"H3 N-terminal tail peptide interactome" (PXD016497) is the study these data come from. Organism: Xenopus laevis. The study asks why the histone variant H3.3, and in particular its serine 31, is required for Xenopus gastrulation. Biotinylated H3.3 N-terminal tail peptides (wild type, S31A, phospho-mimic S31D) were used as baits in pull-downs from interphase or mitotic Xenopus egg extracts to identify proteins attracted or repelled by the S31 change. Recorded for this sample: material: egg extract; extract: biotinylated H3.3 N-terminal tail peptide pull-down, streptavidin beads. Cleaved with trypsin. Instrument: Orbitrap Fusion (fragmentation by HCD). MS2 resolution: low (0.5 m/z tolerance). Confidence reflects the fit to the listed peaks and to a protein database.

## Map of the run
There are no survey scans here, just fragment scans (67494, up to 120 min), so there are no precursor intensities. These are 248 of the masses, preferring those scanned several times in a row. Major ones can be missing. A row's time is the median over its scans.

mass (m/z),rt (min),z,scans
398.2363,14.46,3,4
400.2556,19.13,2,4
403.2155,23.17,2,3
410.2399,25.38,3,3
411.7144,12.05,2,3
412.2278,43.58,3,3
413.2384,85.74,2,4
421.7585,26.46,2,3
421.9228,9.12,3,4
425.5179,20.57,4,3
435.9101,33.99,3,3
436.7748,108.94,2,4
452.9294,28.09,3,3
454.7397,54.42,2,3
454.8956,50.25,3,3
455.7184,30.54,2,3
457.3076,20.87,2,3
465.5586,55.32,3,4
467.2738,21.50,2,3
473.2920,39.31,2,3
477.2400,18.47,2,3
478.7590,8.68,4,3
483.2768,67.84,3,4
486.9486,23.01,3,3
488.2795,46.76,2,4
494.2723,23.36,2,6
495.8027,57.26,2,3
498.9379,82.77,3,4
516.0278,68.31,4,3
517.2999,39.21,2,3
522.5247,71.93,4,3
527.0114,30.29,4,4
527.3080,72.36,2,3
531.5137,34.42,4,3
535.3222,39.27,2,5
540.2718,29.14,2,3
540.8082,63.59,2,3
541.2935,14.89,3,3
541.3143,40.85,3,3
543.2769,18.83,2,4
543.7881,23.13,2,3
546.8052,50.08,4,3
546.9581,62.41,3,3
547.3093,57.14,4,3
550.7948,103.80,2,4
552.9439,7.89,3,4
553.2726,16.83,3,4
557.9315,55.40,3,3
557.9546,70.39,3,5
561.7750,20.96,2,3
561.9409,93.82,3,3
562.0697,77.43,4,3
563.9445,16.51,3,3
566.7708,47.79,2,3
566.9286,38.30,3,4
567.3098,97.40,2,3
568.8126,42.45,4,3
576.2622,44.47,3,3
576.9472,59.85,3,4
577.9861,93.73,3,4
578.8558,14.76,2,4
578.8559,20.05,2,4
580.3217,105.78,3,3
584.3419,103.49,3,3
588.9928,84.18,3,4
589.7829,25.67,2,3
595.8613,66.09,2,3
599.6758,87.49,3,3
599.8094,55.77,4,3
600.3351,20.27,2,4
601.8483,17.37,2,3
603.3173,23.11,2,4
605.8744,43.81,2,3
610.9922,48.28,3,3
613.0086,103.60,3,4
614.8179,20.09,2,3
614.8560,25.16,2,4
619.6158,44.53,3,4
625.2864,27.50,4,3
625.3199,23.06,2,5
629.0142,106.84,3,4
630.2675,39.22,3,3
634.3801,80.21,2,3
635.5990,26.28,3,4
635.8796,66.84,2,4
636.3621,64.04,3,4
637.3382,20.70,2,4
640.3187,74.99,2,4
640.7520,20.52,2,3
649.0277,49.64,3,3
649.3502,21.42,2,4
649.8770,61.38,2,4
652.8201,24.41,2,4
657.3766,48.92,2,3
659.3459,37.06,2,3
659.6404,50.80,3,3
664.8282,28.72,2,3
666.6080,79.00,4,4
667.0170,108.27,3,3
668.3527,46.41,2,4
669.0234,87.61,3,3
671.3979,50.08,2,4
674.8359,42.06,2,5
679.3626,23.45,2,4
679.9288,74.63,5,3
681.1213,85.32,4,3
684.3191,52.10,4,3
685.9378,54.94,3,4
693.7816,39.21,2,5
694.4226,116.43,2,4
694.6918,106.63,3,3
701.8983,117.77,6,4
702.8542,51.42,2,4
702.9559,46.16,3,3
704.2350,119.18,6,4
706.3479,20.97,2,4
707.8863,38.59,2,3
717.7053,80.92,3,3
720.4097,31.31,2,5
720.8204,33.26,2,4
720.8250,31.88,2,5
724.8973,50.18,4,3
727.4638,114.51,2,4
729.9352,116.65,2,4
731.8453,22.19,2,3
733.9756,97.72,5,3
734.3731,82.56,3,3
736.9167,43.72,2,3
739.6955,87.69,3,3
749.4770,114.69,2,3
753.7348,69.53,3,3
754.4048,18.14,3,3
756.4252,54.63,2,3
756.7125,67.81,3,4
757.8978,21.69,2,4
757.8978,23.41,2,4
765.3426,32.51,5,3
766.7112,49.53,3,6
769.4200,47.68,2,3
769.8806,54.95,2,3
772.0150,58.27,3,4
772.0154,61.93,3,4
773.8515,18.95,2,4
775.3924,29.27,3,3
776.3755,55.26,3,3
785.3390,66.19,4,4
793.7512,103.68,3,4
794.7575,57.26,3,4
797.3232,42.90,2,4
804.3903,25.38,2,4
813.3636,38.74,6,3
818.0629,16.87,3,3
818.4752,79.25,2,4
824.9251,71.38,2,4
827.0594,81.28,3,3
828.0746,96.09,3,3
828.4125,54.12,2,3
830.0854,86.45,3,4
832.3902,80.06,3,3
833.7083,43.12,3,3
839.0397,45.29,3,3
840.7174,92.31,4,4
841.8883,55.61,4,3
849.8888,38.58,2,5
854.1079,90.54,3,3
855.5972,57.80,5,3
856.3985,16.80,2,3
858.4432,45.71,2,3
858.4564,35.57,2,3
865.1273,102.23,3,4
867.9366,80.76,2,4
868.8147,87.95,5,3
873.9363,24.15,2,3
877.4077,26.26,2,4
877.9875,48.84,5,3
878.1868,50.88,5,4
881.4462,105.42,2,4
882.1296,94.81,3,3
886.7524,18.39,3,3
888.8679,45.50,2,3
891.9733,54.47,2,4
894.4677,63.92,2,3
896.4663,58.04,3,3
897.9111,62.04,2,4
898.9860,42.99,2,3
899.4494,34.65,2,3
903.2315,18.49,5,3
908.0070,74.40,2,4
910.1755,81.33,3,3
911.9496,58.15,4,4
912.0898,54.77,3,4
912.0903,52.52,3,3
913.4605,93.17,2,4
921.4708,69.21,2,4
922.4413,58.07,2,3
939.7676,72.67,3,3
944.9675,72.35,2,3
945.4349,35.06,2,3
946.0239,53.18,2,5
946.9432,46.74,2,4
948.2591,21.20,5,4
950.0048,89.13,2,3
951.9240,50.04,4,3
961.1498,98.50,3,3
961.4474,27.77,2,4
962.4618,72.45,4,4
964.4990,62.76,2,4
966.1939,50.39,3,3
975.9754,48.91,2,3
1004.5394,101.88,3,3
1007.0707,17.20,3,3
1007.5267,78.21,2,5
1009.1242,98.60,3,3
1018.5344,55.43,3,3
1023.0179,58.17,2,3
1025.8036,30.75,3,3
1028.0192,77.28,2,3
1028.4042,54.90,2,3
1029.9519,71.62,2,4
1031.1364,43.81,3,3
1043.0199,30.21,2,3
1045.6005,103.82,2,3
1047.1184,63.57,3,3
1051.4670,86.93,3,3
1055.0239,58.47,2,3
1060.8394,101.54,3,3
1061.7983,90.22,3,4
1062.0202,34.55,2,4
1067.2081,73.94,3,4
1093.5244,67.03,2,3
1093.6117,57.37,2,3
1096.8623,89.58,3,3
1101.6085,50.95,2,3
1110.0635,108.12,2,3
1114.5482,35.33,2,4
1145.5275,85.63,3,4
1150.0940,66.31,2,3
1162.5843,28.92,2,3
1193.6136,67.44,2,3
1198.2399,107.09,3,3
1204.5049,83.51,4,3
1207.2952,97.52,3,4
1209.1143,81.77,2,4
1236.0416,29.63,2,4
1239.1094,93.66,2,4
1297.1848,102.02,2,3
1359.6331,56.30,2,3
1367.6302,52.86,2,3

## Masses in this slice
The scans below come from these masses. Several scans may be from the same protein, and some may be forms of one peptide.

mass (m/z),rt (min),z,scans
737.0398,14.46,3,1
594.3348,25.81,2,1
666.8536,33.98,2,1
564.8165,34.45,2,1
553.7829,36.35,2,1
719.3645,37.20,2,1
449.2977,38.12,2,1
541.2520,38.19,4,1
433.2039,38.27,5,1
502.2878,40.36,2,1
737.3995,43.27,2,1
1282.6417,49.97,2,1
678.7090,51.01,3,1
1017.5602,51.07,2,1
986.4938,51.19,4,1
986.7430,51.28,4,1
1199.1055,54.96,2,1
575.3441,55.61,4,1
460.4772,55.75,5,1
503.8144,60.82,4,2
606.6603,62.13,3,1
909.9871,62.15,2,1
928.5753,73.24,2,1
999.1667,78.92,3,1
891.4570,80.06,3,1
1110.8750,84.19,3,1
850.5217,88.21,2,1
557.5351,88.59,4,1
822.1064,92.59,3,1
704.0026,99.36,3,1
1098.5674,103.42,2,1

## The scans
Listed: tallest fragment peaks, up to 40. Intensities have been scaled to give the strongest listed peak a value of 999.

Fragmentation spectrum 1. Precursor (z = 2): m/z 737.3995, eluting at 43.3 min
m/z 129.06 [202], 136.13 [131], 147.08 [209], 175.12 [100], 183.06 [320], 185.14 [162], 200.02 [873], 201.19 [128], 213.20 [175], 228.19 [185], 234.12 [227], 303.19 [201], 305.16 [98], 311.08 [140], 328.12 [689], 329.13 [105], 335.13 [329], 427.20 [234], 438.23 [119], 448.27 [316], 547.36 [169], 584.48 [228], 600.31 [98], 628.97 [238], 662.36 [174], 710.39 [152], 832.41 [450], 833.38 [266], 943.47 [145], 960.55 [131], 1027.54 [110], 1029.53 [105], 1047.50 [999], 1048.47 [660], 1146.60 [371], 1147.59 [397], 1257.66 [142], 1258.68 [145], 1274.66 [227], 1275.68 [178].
Peak assignments:
1047.50	y(10)
200.02	b(2)
328.12	b(3)
1048.47	y(10) iso1
832.41	y(8)
1146.60	y(11)
335.13	y(3)
183.06	b(2)-NH3
448.27	y(4)
833.38	y(8) iso1
628.97	y(12)-H2O^2
427.20	b(4)
1274.66	y(12)
234.12	y(2)
147.08	y(1)
129.06	y(1)-H2O
1275.68	y(12) iso1
662.36	y(6)
547.36	y(5)
943.47	y(9)-NH3
1257.66	y(12)-NH3
311.08	b(3)-NH3
960.55	y(9)
1029.53	y(10)-H2O
Best match: AQQVSQGLDVLTSK
Conf.: 0.99
Protein: Vinculin (vcl.S, A0A8J0U1K5)

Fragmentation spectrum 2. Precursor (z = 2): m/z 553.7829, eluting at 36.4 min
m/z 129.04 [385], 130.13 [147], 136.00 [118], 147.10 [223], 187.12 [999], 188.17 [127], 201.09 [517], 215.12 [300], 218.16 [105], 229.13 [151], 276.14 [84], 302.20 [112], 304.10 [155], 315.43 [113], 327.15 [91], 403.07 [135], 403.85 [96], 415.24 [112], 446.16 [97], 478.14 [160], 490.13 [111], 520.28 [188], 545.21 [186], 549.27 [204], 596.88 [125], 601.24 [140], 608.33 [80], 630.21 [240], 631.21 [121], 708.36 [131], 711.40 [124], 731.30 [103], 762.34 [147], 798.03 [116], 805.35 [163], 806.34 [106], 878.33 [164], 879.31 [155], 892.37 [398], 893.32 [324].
Peak assignments:
187.12	a(2)
201.09	y(2)-NH3
892.37	y(8)
129.04	y(1)-H2O
215.12	b(2)
147.10	y(1)
805.35	y(7)
478.14	y(4)
708.36	y(6)
302.20	b(3)
806.34	y(7) iso1
218.16	y(2)
Best match: TISPMVMEAK
Conf.: 0.99
Protein: Vinculin (vcl.S, A0A8J0U1K5)

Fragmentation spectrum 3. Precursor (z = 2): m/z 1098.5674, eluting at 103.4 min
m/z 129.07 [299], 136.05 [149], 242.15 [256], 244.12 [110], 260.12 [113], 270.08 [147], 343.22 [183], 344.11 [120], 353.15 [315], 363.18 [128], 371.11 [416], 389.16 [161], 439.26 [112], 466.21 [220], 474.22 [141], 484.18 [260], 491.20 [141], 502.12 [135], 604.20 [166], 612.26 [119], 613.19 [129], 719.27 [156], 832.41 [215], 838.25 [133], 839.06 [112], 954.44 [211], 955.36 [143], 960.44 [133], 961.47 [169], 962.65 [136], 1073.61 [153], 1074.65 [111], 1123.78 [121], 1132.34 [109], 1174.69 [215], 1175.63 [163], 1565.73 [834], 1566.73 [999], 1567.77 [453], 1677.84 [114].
Peak assignments:
1566.73	y(13) iso1
1565.73	y(13)
371.11	b(4)-H2O
129.07	y(1)-H2O
484.18	b(5)-H2O
1174.69	y(10)
832.41	y(7)
954.44	y(16)^2
604.20	y(5)
1175.63	y(10) iso1
389.16	b(4)
719.27	y(6)
1073.61	y(9)
270.08	b(3)-H2O
491.20	y(4)
474.22	a(5) or y(4)-NH3
502.12	b(5)
960.44	y(8)
613.19	b(6)-NH3
363.18	y(3)
612.26	b(6)-H2O
260.12	a(3)
1074.65	y(9) iso1
Best match: ESATLQPFFTLQLDIQSEK as its M+1 isotope
Conf.: 0.99
Protein: Ubiquitin carboxyl-terminal hydrolase 10-A (usp10-a, Q2NL57) (or a close relative)

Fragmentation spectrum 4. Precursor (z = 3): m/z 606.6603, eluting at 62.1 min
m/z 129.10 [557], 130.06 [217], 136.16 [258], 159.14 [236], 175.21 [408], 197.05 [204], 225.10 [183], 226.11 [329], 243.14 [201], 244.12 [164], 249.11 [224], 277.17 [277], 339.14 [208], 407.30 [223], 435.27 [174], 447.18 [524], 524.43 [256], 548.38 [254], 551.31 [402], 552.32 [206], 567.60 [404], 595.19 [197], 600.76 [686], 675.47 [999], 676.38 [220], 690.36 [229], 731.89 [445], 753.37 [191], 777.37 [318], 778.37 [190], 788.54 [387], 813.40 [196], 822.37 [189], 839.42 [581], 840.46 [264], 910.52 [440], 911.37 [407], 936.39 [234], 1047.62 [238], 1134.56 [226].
Peak assignments:
675.47	y(11)^2
600.76	p-H2O^3
839.42	y(6)
731.89	y(12)^2
910.52	y(7)
175.21	y(1)
567.60	y(9)^2
788.54	y(13)^2
226.11	b(2)-NH3
840.46	y(6) iso1
136.16	Y immonium
524.43	y(8)^2
548.38	y(4)
1047.62	y(8)
1134.56	y(9)
676.38	y(5)
339.14	b(3)-NH3
243.14	b(2)
813.40	b(14)-H2O^2
753.37	b(7)-H2O
822.37	b(14)^2 or y(6)-NH3
225.10	b(2)-H2O
435.27	y(3)
Best match: QNLLSQSHAYQLFLR
Conf.: 0.99
Protein: Spectrin beta chain (sptbn1.L, A0A8J1KM44)

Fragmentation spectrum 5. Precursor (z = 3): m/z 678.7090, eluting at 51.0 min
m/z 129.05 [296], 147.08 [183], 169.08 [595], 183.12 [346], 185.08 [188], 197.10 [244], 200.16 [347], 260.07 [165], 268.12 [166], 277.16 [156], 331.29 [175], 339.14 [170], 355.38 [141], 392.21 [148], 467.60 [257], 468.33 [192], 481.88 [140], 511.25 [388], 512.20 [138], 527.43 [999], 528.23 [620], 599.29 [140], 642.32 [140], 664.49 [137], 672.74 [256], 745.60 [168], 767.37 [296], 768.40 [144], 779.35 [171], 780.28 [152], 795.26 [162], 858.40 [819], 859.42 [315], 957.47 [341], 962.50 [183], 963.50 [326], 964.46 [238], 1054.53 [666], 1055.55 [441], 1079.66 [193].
Peak assignments:
527.43	y(5)
858.40	y(8)
1054.53	y(10)
1055.55	y(10) iso1
200.16	a(2)
957.47	y(9)
859.42	y(8) iso1
129.05	y(1)-H2O
767.37	b(7)-NH3
672.74	p-H2O^3
147.08	y(1)
962.50	b(9)-H2O
331.29	y(3)
339.14	b(3)-H2O
745.60	b(14)-H2O^2
260.07	y(2)
768.40	b(7)-NH3 iso1
642.32	y(6)
481.88	b(9)-H2O^2
Best match: QVEIKEGPVPVSEDPVAIK
Conf.: 0.90
Protein: Ubiquitin carboxyl-terminal hydrolase 10-A (usp10-a, Q2NL57)

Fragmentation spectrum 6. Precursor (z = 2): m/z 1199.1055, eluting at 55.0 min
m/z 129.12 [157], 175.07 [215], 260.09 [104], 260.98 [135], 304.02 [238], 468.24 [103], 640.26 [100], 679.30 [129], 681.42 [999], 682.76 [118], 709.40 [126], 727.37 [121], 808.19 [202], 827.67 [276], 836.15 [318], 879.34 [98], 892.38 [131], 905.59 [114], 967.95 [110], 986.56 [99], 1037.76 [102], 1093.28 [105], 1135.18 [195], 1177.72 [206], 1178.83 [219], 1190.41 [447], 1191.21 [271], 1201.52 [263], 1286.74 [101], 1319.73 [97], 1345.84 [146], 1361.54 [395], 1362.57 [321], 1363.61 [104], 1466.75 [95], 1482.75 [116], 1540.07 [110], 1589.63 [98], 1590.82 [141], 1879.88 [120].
Peak assignments:
681.42	y(11)^2
1190.41	p-H2O^2
1361.54	y(11)
1362.57	y(11) iso1
836.15	y(14)^2
304.02	y(2)
175.07	y(1)
808.19	y(6)
679.30	y(5)
709.40	b(8)-H2O
727.37	b(8)
468.24	b(5)
640.26	b(7)
879.34	y(15)^2
1589.63	b(16)
Best match: LLAVAATSPPDAPNRDEVFEER
Conf.: 0.90
Protein: Vinculin (vcl.S, A0A8J0U1K5)

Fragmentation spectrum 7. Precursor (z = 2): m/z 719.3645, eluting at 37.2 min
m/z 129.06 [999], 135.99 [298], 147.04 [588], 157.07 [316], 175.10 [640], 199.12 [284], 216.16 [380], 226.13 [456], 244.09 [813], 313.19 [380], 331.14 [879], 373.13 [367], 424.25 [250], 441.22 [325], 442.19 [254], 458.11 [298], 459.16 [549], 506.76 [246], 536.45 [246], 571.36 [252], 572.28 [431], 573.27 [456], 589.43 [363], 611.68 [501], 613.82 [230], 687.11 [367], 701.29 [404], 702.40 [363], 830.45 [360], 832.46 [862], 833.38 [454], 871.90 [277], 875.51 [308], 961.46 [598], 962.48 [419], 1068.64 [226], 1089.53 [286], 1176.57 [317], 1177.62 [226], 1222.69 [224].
Peak assignments:
129.06	y(1)-H2O
331.14	y(3)
832.46	y(7)
244.09	y(2)
175.10	b(2)
961.46	y(8)
147.04	y(1) or a(2)
459.16	y(4)
226.13	y(2)-H2O
833.38	y(7) iso1
572.28	y(5)
962.48	y(8) iso1
701.29	b(7)-H2O
1176.57	y(10)
157.07	b(2)-H2O
1089.53	y(9)
536.45	y(9)-H2O^2
1177.62	y(10) iso1
Best match: SSSSQELFIQSPK
Conf.: 0.99
Protein: Acyl-CoA dehydrogenase family member 11 (acad11.L, A0A8J0VNS8)

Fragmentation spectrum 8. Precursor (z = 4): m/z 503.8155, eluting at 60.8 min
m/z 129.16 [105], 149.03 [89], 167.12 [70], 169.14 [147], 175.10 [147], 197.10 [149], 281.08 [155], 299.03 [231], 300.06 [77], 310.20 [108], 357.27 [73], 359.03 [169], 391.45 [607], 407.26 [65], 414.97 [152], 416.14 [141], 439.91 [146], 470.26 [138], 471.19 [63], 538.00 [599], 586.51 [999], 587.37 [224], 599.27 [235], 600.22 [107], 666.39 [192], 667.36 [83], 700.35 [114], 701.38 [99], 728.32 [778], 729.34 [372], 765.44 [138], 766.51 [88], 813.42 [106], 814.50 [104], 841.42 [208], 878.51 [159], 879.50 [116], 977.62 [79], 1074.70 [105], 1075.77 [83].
Peak assignments:
586.51	y(10)^2
728.32	b(6)
391.45	y(10)^3
538.00	y(9)^2
729.34	b(6) iso1
599.27	b(5)
841.42	b(7)
666.39	y(5)
359.03	y(9)^3
878.51	y(7)
175.10	y(1)
439.91	y(7)^2
765.44	y(6)
470.26	b(4)
700.35	a(6)
600.22	b(5) iso1
813.42	a(7)
1074.70	y(9)
766.51	y(6) iso1
1075.77	y(9) iso1
667.36	y(5) iso1
977.62	y(8)
357.27	b(3)
Best match: RVTLEELPPVLVLHLKR
Conf.: 0.99
Protein: Ubiquitin carboxyl-terminal hydrolase 10-A (usp10-a, Q2NL57) (or a close relative)

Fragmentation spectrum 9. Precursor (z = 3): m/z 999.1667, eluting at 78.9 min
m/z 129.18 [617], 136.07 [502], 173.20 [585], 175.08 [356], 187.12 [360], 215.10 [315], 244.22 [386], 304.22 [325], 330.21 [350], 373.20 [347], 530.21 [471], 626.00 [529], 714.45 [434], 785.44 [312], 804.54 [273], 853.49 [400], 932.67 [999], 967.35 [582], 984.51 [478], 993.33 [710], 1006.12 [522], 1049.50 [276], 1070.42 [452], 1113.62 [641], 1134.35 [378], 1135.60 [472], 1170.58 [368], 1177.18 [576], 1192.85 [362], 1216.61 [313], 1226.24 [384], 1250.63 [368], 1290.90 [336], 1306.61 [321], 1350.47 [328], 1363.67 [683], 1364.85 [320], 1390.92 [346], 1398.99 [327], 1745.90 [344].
Peak assignments:
1363.67	y(12)
1113.62	y(10)
626.00	y(11)^2
1006.12	b(18)^2
136.07	Y immonium
984.51	y(9)
530.21	y(4)
1070.42	b(19)^2
714.45	y(6)
1226.24	y(22)^2
1134.35	y(20)^2
1250.63	y(11)
187.12	a(2)
175.08	y(1)
1390.92	y(25)^2
1290.90	y(23)^2
304.22	y(2)
1364.85	y(12) iso1
215.10	b(2)
785.44	y(7)
Best match: DVAEEIASYRPTIDALHEQAAALPEER as its M+1 isotope
Conf.: 0.99
Protein: Spectrin beta chain (sptbn1.L, A0A8J1KM44)

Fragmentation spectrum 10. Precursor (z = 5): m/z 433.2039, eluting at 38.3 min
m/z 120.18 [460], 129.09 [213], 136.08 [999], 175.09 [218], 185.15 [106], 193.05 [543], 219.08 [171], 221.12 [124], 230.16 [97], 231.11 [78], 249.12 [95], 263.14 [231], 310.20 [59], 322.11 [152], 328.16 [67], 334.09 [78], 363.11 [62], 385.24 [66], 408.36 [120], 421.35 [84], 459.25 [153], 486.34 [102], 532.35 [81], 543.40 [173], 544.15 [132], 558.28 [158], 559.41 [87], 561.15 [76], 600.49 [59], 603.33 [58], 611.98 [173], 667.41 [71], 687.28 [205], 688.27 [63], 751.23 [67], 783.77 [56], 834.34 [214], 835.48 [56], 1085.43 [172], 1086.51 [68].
Peak assignments:
136.08	Y immonium
120.18	F immonium
175.09	y(1)
834.34	y(6)
687.28	y(5)
543.40	y(9)^2
611.98	y(10)^2
1085.43	y(9)
219.08	a(2)
558.28	y(4)
459.25	y(3)
322.11	y(2)
408.36	y(10)^3
486.34	y(7)^2
230.16	y(3)^2
1086.51	y(9) iso1
688.27	y(5) iso1
783.77	y(13)^2
835.48	y(6) iso1
Best match: VFGYEDTQHGGHFEVHFR
Conf.: 0.99
Protein: Acyl-CoA dehydrogenase family member 11 (acad11.L, A0A8J0VNS8)

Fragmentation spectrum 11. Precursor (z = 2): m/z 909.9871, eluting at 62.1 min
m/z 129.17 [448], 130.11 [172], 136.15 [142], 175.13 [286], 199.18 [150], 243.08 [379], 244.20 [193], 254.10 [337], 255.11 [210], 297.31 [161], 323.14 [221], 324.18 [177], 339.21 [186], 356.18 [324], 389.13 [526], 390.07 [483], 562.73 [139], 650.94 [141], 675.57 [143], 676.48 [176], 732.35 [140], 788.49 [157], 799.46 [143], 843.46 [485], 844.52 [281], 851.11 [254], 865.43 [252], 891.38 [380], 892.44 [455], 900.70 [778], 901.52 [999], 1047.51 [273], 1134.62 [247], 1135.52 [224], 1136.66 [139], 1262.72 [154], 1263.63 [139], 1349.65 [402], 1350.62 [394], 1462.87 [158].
Peak assignments:
900.70	p-H2O^2
1349.65	y(11)
1350.62	y(11) iso1
891.38	b(8)-NH3
243.08	b(2)
356.18	b(3)
175.13	y(1)
1047.51	y(8)
1134.62	y(9)
1135.52	y(9) iso1
339.21	b(3)-NH3
676.48	y(5)
1462.87	y(12)
788.49	y(13)^2
1262.72	y(10)
675.57	y(11)^2
136.15	Y immonium
732.35	y(12)^2
1263.63	y(10) iso1
Best match: QNLLSQSHAYQLFLR as its M+1 isotope
Conf.: 0.99
Protein: Spectrin beta chain (sptbn1.L, A0A8J1KM44)

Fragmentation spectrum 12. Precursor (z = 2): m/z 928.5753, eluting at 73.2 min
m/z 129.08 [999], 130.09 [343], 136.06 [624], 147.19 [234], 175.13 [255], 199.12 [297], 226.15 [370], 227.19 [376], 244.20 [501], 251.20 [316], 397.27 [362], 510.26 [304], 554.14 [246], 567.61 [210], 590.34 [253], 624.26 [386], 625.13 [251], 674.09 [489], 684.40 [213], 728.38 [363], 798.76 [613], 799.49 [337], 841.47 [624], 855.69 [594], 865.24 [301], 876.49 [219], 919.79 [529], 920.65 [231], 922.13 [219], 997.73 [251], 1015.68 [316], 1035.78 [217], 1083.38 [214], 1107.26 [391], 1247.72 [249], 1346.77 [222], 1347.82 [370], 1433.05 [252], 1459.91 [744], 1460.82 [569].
Against scan 8, this peptide measures about 156.10 Da lighter. Shared peaks include that scan's b(6) and b(7). Moved by the same mass: that scan's y(5) to 510.26 (y(4) here).
Peak assignments:
129.08	a(1)
1459.91	b(13)
841.47	b(7)
855.69	b(15)^2
1460.82	b(13) iso1
919.79	p-H2O^2
674.09	b(12)^2
728.38	b(6)
397.27	y(3)
1015.68	y(9)
510.26	y(4)
997.73	y(9)-H2O
1247.72	b(11)
147.19	y(1)
1346.77	b(12)
1035.78	b(9)
Best match: RVTLEELPPVLVLHLK
Conf.: 0.99
Protein: Ubiquitin carboxyl-terminal hydrolase 10-A (usp10-a, Q2NL57) (or a close relative)

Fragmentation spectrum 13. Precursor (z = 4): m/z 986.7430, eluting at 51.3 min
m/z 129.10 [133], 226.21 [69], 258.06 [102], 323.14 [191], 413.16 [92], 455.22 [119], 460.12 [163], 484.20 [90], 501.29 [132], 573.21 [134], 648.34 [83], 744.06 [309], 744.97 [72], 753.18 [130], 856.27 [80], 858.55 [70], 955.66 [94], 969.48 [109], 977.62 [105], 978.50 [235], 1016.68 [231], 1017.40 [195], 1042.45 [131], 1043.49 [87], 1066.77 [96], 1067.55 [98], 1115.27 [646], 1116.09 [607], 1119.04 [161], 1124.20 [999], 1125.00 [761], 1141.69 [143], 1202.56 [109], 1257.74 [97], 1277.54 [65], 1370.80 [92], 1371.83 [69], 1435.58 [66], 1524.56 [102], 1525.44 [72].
Peak assignments:
1124.20	y(30)^3
1115.27	y(19)^2
744.06	y(19)^3
1016.68	y(27)^3
573.21	b(6)
129.10	y(1)-H2O
501.29	y(4)
969.48	y(16)^2
1202.56	b(12)
1524.56	y(27)^2
258.06	y(2)-NH3
1257.74	y(22)^2
1066.77	y(18)^2
1370.80	y(24)^2
413.16	b(4)-H2O
484.20	b(5)-H2O or y(4)-NH3
648.34	y(5)
Best match: LSDDAAPPKPPLPEGEVPPPRPPPPDEKDEEFPEQK as its M+2 isotope
Conf.: 0.90
Protein: Vinculin (vcl.S, A0A8J0U1K5)

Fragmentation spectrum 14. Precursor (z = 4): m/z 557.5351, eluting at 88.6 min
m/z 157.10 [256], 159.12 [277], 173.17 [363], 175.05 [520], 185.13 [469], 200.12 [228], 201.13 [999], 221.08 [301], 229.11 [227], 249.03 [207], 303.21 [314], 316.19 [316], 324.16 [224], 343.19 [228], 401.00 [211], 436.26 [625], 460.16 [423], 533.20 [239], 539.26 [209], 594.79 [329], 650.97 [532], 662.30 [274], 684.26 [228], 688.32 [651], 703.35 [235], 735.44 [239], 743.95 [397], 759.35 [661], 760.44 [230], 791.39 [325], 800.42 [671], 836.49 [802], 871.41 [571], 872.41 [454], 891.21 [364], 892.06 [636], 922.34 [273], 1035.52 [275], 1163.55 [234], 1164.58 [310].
Peak assignments:
201.13	b(2)
800.42	y(12)^2
650.97	y(10)^2
175.05	y(1)
743.95	y(11)^2
173.17	a(2)
791.39	y(6)
316.19	b(3)
303.21	y(2)
159.12	W immonium
1035.52	y(8)
662.30	y(5)
922.34	y(7)
157.10	y(1)-H2O
533.20	y(4) or b(9)^2
1163.55	y(9)
539.26	b(5)-H2O
Best match: LSDLQALWHQLMEETEKR
Conf.: 0.99
Protein: Spectrin beta chain (sptbn1.L, A0A8J1KM44)

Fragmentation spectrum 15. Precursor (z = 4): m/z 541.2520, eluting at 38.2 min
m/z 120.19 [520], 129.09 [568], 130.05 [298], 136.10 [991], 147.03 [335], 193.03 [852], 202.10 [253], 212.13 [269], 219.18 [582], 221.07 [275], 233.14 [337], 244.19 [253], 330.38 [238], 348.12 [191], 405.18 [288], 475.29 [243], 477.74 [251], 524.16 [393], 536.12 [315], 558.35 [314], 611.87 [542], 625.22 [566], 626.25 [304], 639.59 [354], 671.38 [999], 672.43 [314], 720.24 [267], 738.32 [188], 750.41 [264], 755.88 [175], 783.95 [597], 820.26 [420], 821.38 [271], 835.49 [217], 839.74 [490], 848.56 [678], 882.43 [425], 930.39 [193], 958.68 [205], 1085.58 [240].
Same neutral mass as scan 10, in a different charge state and at about the same time. The peaks in common include that scan's y(4), y(9), y(10)^2 and y(13)^2.
Peak assignments:
136.10	Y immonium
848.56	y(14)^2
783.95	y(13)^2
219.18	a(2)
611.87	y(10)^2
120.19	F immonium
639.59	y(16)^3
558.35	y(4)
1085.58	y(9)
958.68	y(16)^2
930.39	y(15)^2
738.32	b(13)^2
Best match: VFGYEDTQHGGHFEVHFR
Conf.: 0.90
Protein: Acyl-CoA dehydrogenase family member 11 (acad11.L, A0A8J0VNS8)

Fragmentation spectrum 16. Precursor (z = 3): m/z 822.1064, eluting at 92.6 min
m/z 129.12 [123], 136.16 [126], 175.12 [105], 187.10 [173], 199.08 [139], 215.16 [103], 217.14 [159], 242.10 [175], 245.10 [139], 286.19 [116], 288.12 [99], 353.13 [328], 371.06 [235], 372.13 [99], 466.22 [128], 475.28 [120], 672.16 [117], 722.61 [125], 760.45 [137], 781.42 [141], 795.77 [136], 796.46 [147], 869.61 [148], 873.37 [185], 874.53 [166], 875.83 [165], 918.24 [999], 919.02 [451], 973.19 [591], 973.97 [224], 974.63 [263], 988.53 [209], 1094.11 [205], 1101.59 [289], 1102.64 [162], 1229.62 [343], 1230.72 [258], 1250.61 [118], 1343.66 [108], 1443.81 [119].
Peak assignments:
918.24	y(15)^2
973.19	y(16)-H2O^2
1229.62	y(10)
1101.59	y(9)
1230.72	y(10) iso1
371.06	b(4)-H2O
988.53	y(8)
873.37	y(7)
1102.64	y(9) iso1
217.14	b(2)
869.61	y(14)^2
199.08	b(2)-H2O
760.45	y(6)
722.61	y(12)^2
1443.81	y(12)
672.16	y(11)^2
175.12	y(1)
288.12	y(2) or b(3)
Best match: ESATLQPFFTLQLDIQSEKIR
Conf.: 0.99
Protein: Ubiquitin carboxyl-terminal hydrolase 10-A (usp10-a, Q2NL57) (or a close relative)

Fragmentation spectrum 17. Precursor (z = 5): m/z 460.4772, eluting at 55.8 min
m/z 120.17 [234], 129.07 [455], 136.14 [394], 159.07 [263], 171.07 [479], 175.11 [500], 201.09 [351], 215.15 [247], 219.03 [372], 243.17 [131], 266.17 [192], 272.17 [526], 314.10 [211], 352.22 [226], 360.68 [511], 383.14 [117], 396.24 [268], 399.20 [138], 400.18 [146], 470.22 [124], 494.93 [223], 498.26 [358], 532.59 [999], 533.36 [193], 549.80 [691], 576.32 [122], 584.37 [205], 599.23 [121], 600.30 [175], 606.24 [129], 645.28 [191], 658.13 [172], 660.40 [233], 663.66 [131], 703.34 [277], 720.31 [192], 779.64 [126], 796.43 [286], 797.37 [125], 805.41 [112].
Peak assignments:
272.17	y(2)
175.11	y(1)
796.43	y(7)
314.10	b(3)
600.30	y(5)
400.18	y(3)
399.20	a(4) or y(7)^2
797.37	y(7) iso1
383.14	y(3)-NH3
Best match: IAELLEEVKLVHKPVSLQPR
Conf.: 0.90
Protein: Ubiquitin carboxyl-terminal hydrolase 10-A (usp10-a, Q2NL57)

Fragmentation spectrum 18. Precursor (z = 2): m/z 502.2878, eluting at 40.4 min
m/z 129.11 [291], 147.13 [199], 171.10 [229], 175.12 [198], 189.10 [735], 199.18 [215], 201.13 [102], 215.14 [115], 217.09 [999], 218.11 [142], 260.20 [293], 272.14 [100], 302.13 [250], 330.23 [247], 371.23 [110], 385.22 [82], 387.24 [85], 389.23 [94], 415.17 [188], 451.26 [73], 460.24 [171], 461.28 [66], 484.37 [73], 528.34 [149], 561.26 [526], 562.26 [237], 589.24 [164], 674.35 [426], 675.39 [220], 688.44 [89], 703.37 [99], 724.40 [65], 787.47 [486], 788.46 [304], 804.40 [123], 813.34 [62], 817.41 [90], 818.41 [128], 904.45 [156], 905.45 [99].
Peak assignments:
217.09	b(2)
189.10	a(2)
561.26	y(5)
787.47	y(7)
674.35	y(6)
788.46	y(7) iso1
260.20	y(2)
129.11	y(1)-H2O
302.13	a(3)
330.23	b(3)
562.26	y(5) iso1
675.39	y(6) iso1
199.18	b(2)-H2O
147.13	y(1)
460.24	y(4)
371.23	y(3)-H2O
389.23	y(3)
461.28	y(4) iso1
Best match: SELLTAELK
Conf.: 0.99
Protein: Mitotic spindle assembly checkpoint protein MAD1 (mad1l1.L, A0A8J1LRU7)

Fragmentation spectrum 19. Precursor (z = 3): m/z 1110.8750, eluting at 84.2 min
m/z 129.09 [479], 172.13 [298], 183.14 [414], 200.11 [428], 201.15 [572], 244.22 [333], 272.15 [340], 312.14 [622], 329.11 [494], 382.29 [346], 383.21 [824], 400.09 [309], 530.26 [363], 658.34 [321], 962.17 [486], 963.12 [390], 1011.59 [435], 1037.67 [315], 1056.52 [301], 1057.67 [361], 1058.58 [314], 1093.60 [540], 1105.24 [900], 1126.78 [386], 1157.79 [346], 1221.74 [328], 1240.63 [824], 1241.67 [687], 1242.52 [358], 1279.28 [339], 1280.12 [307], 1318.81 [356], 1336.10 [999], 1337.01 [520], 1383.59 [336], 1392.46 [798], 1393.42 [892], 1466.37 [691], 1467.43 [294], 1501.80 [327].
Peak assignments:
1336.10	y(24)^2
1105.24	p-H2O^3
1240.63	y(12)
1466.37	y(26)^2
1241.67	y(12) iso1
329.11	b(3)
962.17	y(18)^2
129.09	y(1)-H2O
1011.59	y(19)^2
200.11	b(2)
1157.79	y(21)^2
1279.28	y(23)^2
1221.74	y(22)^2
1501.80	y(27)^2
400.09	b(4)
172.13	a(2)
Best match: QAEAFLNN(deam)QEYVLAHTEMPNNLEAAEAAIK
Conf.: 0.20
Next best: QAEAFLNNQEYVLAHTEMPN(deam)NLEAAEAAIK 0.20; QAEAFLNNQEYVLAHTEMPNN(deam)LEAAEAAIK 0.15; QAEAFLNNQEYVLAHTEMPNNLEAAEAAIK as its M+1 isotope 0.10
Protein: Spectrin beta chain (sptbn1.L, A0A8J1KM44), if the peptide is right

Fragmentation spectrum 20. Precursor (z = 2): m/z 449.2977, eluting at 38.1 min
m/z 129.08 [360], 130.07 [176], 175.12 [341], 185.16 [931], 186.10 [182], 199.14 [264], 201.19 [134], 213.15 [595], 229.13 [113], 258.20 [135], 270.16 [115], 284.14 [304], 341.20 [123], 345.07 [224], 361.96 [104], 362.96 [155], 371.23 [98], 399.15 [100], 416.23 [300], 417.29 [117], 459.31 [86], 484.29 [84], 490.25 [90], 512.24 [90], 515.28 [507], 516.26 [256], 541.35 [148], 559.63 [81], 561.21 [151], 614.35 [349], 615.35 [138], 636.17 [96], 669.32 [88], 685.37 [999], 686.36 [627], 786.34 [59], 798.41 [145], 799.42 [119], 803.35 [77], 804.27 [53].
Peak assignments:
685.37	y(7)
185.16	a(2)
213.15	b(2)
515.28	y(5)
614.35	y(6)
175.12	y(1)
284.14	b(3)
416.23	y(4)
345.07	y(3)
798.41	y(8)
615.35	y(6) iso1
258.20	y(5)^2
417.29	y(4) iso1
229.13	y(2)-NH3
399.15	y(4)-NH3
Best match: VLAVVAVAR
Conf.: 0.99
Protein: Spectrin beta chain (sptbn1.L, A0A8J1KM44)

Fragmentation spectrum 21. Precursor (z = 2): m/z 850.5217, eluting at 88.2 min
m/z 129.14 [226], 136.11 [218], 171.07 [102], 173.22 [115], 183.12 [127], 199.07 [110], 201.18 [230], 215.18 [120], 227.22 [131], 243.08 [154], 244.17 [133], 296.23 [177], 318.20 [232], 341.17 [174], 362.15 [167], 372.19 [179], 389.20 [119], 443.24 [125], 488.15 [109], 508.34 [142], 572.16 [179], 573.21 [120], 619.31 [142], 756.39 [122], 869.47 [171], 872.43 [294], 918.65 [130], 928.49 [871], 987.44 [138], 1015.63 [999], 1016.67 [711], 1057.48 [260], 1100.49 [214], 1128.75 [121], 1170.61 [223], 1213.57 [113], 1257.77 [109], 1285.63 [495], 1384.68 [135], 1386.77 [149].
Peak assignments:
1015.63	y(9)
1016.67	y(9) iso1
1285.63	b(12)-H2O
201.18	b(2)
129.14	y(1)-H2O
572.16	b(5)
296.23	b(3)-H2O
243.08	y(2)-NH3
1386.77	y(12)
508.34	y(9)^2
918.65	y(8)
183.12	b(2)-H2O
443.24	b(4)
1128.75	y(10)
173.22	a(2)
1257.77	y(11)
Best match: VTLEELPPVLVLHLK
Conf.: 0.90
Protein: Ubiquitin carboxyl-terminal hydrolase 10-A (usp10-a, Q2NL57) (or a close relative)

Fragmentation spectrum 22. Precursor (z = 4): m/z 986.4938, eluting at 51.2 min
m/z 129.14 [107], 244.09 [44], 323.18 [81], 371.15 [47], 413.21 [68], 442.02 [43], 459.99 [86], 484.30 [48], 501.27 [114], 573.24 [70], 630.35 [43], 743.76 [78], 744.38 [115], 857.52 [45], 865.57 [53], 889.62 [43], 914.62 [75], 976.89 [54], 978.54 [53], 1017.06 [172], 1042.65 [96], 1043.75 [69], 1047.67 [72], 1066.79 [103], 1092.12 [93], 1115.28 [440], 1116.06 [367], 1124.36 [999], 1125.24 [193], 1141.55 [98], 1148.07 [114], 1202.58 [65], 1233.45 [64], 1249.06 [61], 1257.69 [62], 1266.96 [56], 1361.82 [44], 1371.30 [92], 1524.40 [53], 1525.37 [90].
Peak assignments:
1124.36	y(30)^3
1115.28	y(19)^2
501.27	y(4)
1148.07	b(32)^3 or y(31)^3
129.14	y(1)-H2O
1066.79	y(18)^2
573.24	b(6)
413.21	b(4)-H2O
1202.58	b(12)
1257.69	y(22)^2
1524.40	y(27)^2
857.52	b(17)^2
1361.82	y(24)-H2O^2
630.35	y(5)-H2O
Best match: LSDDAAPPKPPLPEGEVPPPRPPPPDEKDEEFPEQK as its M+1 isotope
Conf.: 0.60
Protein: Vinculin (vcl.S, A0A8J0U1K5), if the peptide is right

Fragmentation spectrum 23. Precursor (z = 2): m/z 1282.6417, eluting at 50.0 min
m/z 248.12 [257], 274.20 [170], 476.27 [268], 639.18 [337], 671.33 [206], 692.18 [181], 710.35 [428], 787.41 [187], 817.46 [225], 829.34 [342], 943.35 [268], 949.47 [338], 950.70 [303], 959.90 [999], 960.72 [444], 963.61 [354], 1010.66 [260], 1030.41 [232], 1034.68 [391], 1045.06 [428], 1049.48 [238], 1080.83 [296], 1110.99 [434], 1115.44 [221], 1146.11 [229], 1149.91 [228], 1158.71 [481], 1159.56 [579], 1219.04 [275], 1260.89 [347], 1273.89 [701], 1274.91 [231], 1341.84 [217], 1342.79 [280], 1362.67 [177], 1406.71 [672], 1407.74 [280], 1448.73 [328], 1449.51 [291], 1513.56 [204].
Peak assignments:
1273.89	p-H2O^2
1406.71	y(13)
1158.71	b(10)
1110.99	y(20)^2
710.35	y(6)
1045.06	b(19)^2
1034.68	y(9)
963.61	b(18)^2
829.34	b(7)
639.18	y(5)
1342.79	b(12)
1407.74	y(13) iso1
476.27	y(4)
943.35	b(8)
1010.66	y(18)^2
248.12	y(2)
1030.41	b(9)
1146.11	y(21)^2
1513.56	b(14)-NH3
692.18	b(6)
274.20	b(2)
Best match: SWASLFHNSKPSSTPQVAYVETK
Conf.: 0.99
Protein: Ubiquitin carboxyl-terminal hydrolase 10-A (usp10-a, Q2NL57)

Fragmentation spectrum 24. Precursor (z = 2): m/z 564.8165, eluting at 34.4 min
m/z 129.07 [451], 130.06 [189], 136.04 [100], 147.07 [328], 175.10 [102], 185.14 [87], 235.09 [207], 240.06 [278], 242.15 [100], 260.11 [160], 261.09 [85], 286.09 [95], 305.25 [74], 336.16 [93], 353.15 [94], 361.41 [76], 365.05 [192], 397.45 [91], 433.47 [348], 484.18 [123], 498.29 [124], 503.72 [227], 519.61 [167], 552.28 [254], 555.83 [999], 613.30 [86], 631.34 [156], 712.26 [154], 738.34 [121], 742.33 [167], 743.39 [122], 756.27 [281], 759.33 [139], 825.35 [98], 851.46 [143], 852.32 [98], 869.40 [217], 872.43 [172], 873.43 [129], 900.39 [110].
Peak assignments:
555.83	p-H2O^2
129.07	y(1)-H2O
147.07	y(1)
756.27	b(6)
240.06	b(2)-NH3
869.40	b(7)
872.43	y(7)
742.33	y(6)-NH3
260.11	y(2)
631.34	y(5)
851.46	b(7)-H2O
759.33	y(6)
498.29	b(4)
738.34	b(6)-H2O
242.15	y(2)-H2O
353.15	b(3)-NH3
613.30	y(5)-H2O
Best match: QQLQEELLK
Conf.: 0.99
Protein: Mitotic spindle assembly checkpoint protein MAD1 (mad1l1.L, A0A8J1LRU7)

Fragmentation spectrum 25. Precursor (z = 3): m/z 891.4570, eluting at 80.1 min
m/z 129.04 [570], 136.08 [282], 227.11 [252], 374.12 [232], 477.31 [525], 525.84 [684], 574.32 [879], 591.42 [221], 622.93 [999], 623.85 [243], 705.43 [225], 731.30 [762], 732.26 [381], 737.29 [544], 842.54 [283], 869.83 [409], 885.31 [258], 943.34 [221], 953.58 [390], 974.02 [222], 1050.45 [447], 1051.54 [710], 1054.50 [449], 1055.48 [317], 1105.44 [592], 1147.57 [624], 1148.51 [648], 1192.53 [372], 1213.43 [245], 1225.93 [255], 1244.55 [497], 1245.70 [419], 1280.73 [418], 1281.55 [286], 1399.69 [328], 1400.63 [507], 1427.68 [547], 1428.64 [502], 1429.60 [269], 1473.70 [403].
Peak assignments:
622.93	y(11)^2
574.32	y(10)^2
731.30	b(6)
525.84	y(9)^2
1147.57	y(10)
129.04	b(2)^2
1427.68	b(12)
477.31	y(8)^2
1428.64	b(12) iso1
1244.55	y(11)
1054.50	b(9)
1050.45	y(9)
1245.70	y(11) iso1
1280.73	b(11)
953.58	y(8)
732.26	b(6) iso1
1192.53	b(21)^2
1055.48	b(9) iso1
1281.55	b(11) iso1
885.31	p-H2O^3
705.43	b(12)-H2O^2
Best match: VREAFQPPEPEFPPPPPDLDQLR as its M+1 isotope
Conf.: 0.90
Protein: Vinculin (vcl.S, A0A8J0U1K5)

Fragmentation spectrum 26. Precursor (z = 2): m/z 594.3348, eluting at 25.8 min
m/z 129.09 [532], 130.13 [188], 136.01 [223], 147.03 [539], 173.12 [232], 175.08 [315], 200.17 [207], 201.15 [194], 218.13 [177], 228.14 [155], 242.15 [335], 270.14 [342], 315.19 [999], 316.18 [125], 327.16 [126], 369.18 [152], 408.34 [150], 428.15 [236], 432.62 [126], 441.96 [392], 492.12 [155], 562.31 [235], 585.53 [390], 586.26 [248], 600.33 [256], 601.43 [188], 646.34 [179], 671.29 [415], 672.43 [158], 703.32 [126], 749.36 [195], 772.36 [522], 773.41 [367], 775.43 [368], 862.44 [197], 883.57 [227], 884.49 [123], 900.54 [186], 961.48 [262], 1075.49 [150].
Peak assignments:
315.19	y(3)
147.03	y(1) or a(2)
129.09	y(1)-H2O
772.36	y(8)
671.29	y(7)
585.53	p-H2O^2
270.14	b(3)-H2O
175.08	b(2)
600.33	y(6)
586.26	p-NH3^2
428.15	y(4)
200.17	y(2)-H2O
900.54	y(9)
218.13	y(2)
672.43	y(7) iso1
327.16	y(7)-H2O^2
Best match: SSLQTAATLPAK
Conf.: 0.99
Protein: Spectrin beta chain (sptbn1.L, A0A8J1KM44)

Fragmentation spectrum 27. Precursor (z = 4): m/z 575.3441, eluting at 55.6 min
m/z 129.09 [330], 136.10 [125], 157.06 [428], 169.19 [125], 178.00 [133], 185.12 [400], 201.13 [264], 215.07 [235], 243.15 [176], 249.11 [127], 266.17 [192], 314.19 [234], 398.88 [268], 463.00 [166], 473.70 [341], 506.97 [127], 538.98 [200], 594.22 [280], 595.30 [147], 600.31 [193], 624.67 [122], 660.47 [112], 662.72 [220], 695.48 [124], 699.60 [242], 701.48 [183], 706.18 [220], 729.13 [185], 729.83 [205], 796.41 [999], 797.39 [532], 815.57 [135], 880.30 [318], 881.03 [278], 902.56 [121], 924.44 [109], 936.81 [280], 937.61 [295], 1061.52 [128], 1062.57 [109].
Same neutral mass as scan 17, in a different charge state and at about the same time. Recurring here: that scan's b(3), y(5) and y(7).
Peak assignments:
796.41	y(7)
797.39	y(7) iso1
157.06	y(1)-H2O or a(2)
185.12	b(2)
880.30	y(15)^2
936.81	y(16)^2
398.88	y(7)^2
314.19	b(3)
662.72	y(17)^3
600.31	y(5)
729.13	y(19)^3
701.48	y(12)^2
463.00	y(8)^2
815.57	y(14)^2
1061.52	y(9)
924.44	y(8)
Best match: IAELLEEVKLVHKPVSLQPR
Conf.: 0.99
Protein: Ubiquitin carboxyl-terminal hydrolase 10-A (usp10-a, Q2NL57)

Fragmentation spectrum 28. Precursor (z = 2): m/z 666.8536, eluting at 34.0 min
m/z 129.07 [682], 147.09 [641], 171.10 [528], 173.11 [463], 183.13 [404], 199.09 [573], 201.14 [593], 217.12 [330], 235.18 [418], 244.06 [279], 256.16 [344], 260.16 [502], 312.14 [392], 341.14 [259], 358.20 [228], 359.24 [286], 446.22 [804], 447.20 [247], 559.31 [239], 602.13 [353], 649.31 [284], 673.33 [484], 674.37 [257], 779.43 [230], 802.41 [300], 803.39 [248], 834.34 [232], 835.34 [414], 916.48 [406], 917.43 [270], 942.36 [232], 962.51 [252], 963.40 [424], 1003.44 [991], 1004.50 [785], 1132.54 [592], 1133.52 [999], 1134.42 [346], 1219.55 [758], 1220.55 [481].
Peak assignments:
1003.44	y(9)
446.22	y(4)
1004.50	y(9) iso1
1219.55	y(11)
129.07	y(1)-H2O
147.09	y(1)
201.14	b(2)
1132.54	y(10)
260.16	y(2)
673.33	y(6)
1220.55	y(11) iso1
173.11	a(2)
916.48	y(8)
183.13	b(2)-H2O
312.14	b(3)-H2O
802.41	y(7)
359.24	y(3)
917.43	y(8) iso1
341.14	y(3)-H2O
674.37	y(6) iso1
447.20	y(4) iso1
559.31	y(5)
Best match: LSESNENISVLK
Conf.: 0.99
Protein: Mitotic spindle assembly checkpoint protein MAD1 (mad1l1.L, A0A8J1LRU7)

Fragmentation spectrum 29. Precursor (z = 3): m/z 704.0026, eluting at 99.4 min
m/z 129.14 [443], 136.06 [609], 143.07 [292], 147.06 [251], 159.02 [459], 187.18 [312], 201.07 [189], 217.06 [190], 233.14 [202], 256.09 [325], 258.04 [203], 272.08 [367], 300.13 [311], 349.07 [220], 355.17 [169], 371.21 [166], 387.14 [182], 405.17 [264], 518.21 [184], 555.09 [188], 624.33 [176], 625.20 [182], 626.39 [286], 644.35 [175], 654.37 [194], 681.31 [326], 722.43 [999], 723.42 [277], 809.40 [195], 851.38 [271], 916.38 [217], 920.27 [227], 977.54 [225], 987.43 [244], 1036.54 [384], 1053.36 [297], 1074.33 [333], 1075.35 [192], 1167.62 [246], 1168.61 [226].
Peak assignments:
722.43	y(6)
136.06	Y immonium
1036.54	y(9)
1074.33	b(10)
256.09	b(3)-H2O
187.18	b(2)
626.39	b(7)-H2O
723.42	y(6) iso1
851.38	y(7)
1167.62	y(10)
1168.61	y(10) iso1
349.07	y(3)
1075.35	b(10) iso1
625.20	y(5)
644.35	b(7)
355.17	b(4)-H2O
Best match: DASVAEAWLMGQEPYLSSR
Conf.: 0.90
Protein: Spectrin beta chain (sptbn1.L, A0A8J1KM44)

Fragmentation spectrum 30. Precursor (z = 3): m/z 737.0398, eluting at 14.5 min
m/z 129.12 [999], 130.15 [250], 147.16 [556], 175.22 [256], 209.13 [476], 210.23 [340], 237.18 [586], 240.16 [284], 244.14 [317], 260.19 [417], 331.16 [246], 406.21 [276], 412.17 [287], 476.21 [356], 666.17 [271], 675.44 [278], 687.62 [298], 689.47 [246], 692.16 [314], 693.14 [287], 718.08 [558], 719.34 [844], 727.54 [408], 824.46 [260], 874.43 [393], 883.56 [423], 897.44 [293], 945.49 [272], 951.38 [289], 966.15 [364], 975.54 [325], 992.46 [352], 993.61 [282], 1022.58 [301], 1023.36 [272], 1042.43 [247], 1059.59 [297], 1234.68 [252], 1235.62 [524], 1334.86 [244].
Peak assignments:
129.12	y(1)-H2O
147.16	y(1)
883.56	y(15)^2
260.19	b(2) or y(2)
874.43	y(7)
476.21	b(8)^2
975.54	y(17)^2 or b(17)^2
1022.58	b(9)
1059.59	y(9)
951.38	b(8)
412.17	b(7)^2
945.49	y(8)
331.16	b(3)
Best match: MQALHELQAQNADNEQKIK
Conf.: 0.99
Protein: Mitotic spindle assembly checkpoint protein MAD1 (mad1l1.L, A0A8J1LRU7)

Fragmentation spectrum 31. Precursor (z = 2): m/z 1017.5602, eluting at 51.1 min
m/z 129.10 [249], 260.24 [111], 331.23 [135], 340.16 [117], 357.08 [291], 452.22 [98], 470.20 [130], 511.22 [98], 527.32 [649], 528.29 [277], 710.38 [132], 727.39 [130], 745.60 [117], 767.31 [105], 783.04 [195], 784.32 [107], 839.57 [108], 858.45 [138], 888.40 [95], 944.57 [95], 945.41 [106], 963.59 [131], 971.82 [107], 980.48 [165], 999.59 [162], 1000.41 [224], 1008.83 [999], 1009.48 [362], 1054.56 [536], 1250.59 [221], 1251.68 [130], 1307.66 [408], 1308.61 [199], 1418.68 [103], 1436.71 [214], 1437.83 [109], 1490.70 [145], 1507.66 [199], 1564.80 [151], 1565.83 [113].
The same neutral mass as scan 5, in a different charge state and at about the same time. Recurring here: scan 5's y(2), y(3), y(5), y(8) and y(10).
Peak assignments:
1008.83	p-H2O^2
527.32	y(5)
1054.56	y(10)
1307.66	y(13)
1009.48	p-NH3^2
357.08	b(3)
528.29	y(5) iso1
129.10	y(1)-H2O
1250.59	y(12)
1436.71	y(14)
1507.66	b(14)
1308.61	y(13) iso1
783.04	y(15)^2
980.48	b(9)
1564.80	y(15)
1490.70	b(14)-NH3
858.45	y(8)
331.23	y(3)
710.38	b(6)-NH3
1251.68	y(12) iso1
470.20	b(4)
727.39	b(6)
340.16	b(3)-NH3
1565.83	y(15) iso1
260.24	y(2)
1437.83	y(14) iso1
839.57	y(16)^2
784.32	b(7)
767.31	b(7)-NH3
1418.68	y(14)-H2O
452.22	b(4)-H2O
944.57	b(18)^2 or y(18)-H2O^2
Best match: QVEIKEGPVPVSEDPVAIK
Conf.: 0.99
Protein: Ubiquitin carboxyl-terminal hydrolase 10-A (usp10-a, Q2NL57)

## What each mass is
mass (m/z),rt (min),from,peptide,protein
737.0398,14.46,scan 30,MQALHELQAQNADNEQKIK,mad1l1.L
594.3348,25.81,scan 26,SSLQTAATLPAK,sptbn1.L
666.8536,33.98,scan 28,LSESNENISVLK,mad1l1.L
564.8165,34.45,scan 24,QQLQEELLK,mad1l1.L
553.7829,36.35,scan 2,TISPMVMEAK,vcl.S
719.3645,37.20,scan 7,SSSSQELFIQSPK,acad11.L
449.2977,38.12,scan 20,VLAVVAVAR,sptbn1.L
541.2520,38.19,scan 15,VFGYEDTQHGGHFEVHFR,acad11.L
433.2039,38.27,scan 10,VFGYEDTQHGGHFEVHFR,acad11.L
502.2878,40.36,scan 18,SELLTAELK,mad1l1.L
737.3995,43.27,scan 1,AQQVSQGLDVLTSK,vcl.S
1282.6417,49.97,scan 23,SWASLFHNSKPSSTPQVAYVETK,usp10-a
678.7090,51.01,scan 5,QVEIKEGPVPVSEDPVAIK,usp10-a
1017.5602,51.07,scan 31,QVEIKEGPVPVSEDPVAIK,usp10-a
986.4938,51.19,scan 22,LSDDAAPPKPPLPEGEVPPPRPPPPDEKDEEFPEQK as its M+1 isotope (uncertain),"vcl.S, if the peptide is right"
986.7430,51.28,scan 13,LSDDAAPPKPPLPEGEVPPPRPPPPDEKDEEFPEQK as its M+2 isotope,vcl.S
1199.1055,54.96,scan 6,LLAVAATSPPDAPNRDEVFEER,vcl.S
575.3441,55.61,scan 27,IAELLEEVKLVHKPVSLQPR,usp10-a
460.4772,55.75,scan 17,IAELLEEVKLVHKPVSLQPR,usp10-a
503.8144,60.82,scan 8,RVTLEELPPVLVLHLKR,usp10-a (or a close relative)
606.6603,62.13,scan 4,QNLLSQSHAYQLFLR,sptbn1.L
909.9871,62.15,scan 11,QNLLSQSHAYQLFLR as its M+1 isotope,sptbn1.L
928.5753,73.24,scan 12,RVTLEELPPVLVLHLK,usp10-a (or a close relative)
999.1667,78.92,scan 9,DVAEEIASYRPTIDALHEQAAALPEER as its M+1 isotope,sptbn1.L
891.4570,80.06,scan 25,VREAFQPPEPEFPPPPPDLDQLR as its M+1 isotope,vcl.S
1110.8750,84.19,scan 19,QAEAFLNN(deam)QEYVLAHTEMPNNLEAAEAAIK (only a guess),"sptbn1.L, if the peptide is right"
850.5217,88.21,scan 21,VTLEELPPVLVLHLK,usp10-a (or a close relative)
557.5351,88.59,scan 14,LSDLQALWHQLMEETEKR,sptbn1.L
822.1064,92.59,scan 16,ESATLQPFFTLQLDIQSEKIR,usp10-a (or a close relative)
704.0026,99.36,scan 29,DASVAEAWLMGQEPYLSSR,sptbn1.L
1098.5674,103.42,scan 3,ESATLQPFFTLQLDIQSEK as its M+1 isotope,usp10-a (or a close relative)

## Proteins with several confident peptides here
- Scans 1, 2, 6, 13 and 25: 5 peptides of Vinculin (vcl.S, A0A8J0U1K5). These scans cover residues 353-366, 608-629, 793-802 and 831-889 of its 1145 residues. Scan 22 may belong here too.
- Scans 3, 5, 8, 12, 16, 17, 21, 23, 27 and 31: 8 peptides of Ubiquitin carboxyl-terminal hydrolase 10-A (usp10-a, Q2NL57). These scans cover residues 334-356, 370-408, 614-634 and 665-681 of its 791 residues. 5 of the peptides could also come from a close relative.
- Scans 4, 9, 11, 14, 20, 26 and 29: 6 peptides of Spectrin beta chain (sptbn1.L, A0A8J1KM44). These scans cover residues 512-520, 822-848, 1196-1210, 1600-1617, 2058-2076 and 2211-2222 of its 2392 residues. Scan 19 may belong here too.
- Scans 7, 10 and 15: 2 peptides of Acyl-CoA dehydrogenase family member 11 (acad11.L, A0A8J0VNS8). These scans cover residues 403-415 and 624-641 of its 817 residues.
- Scans 18, 24, 28 and 30: 4 peptides of Mitotic spindle assembly checkpoint protein MAD1 (mad1l1.L, A0A8J1LRU7). These scans cover residues 153-164, 209-227, 368-376 and 471-479 of its 730 residues.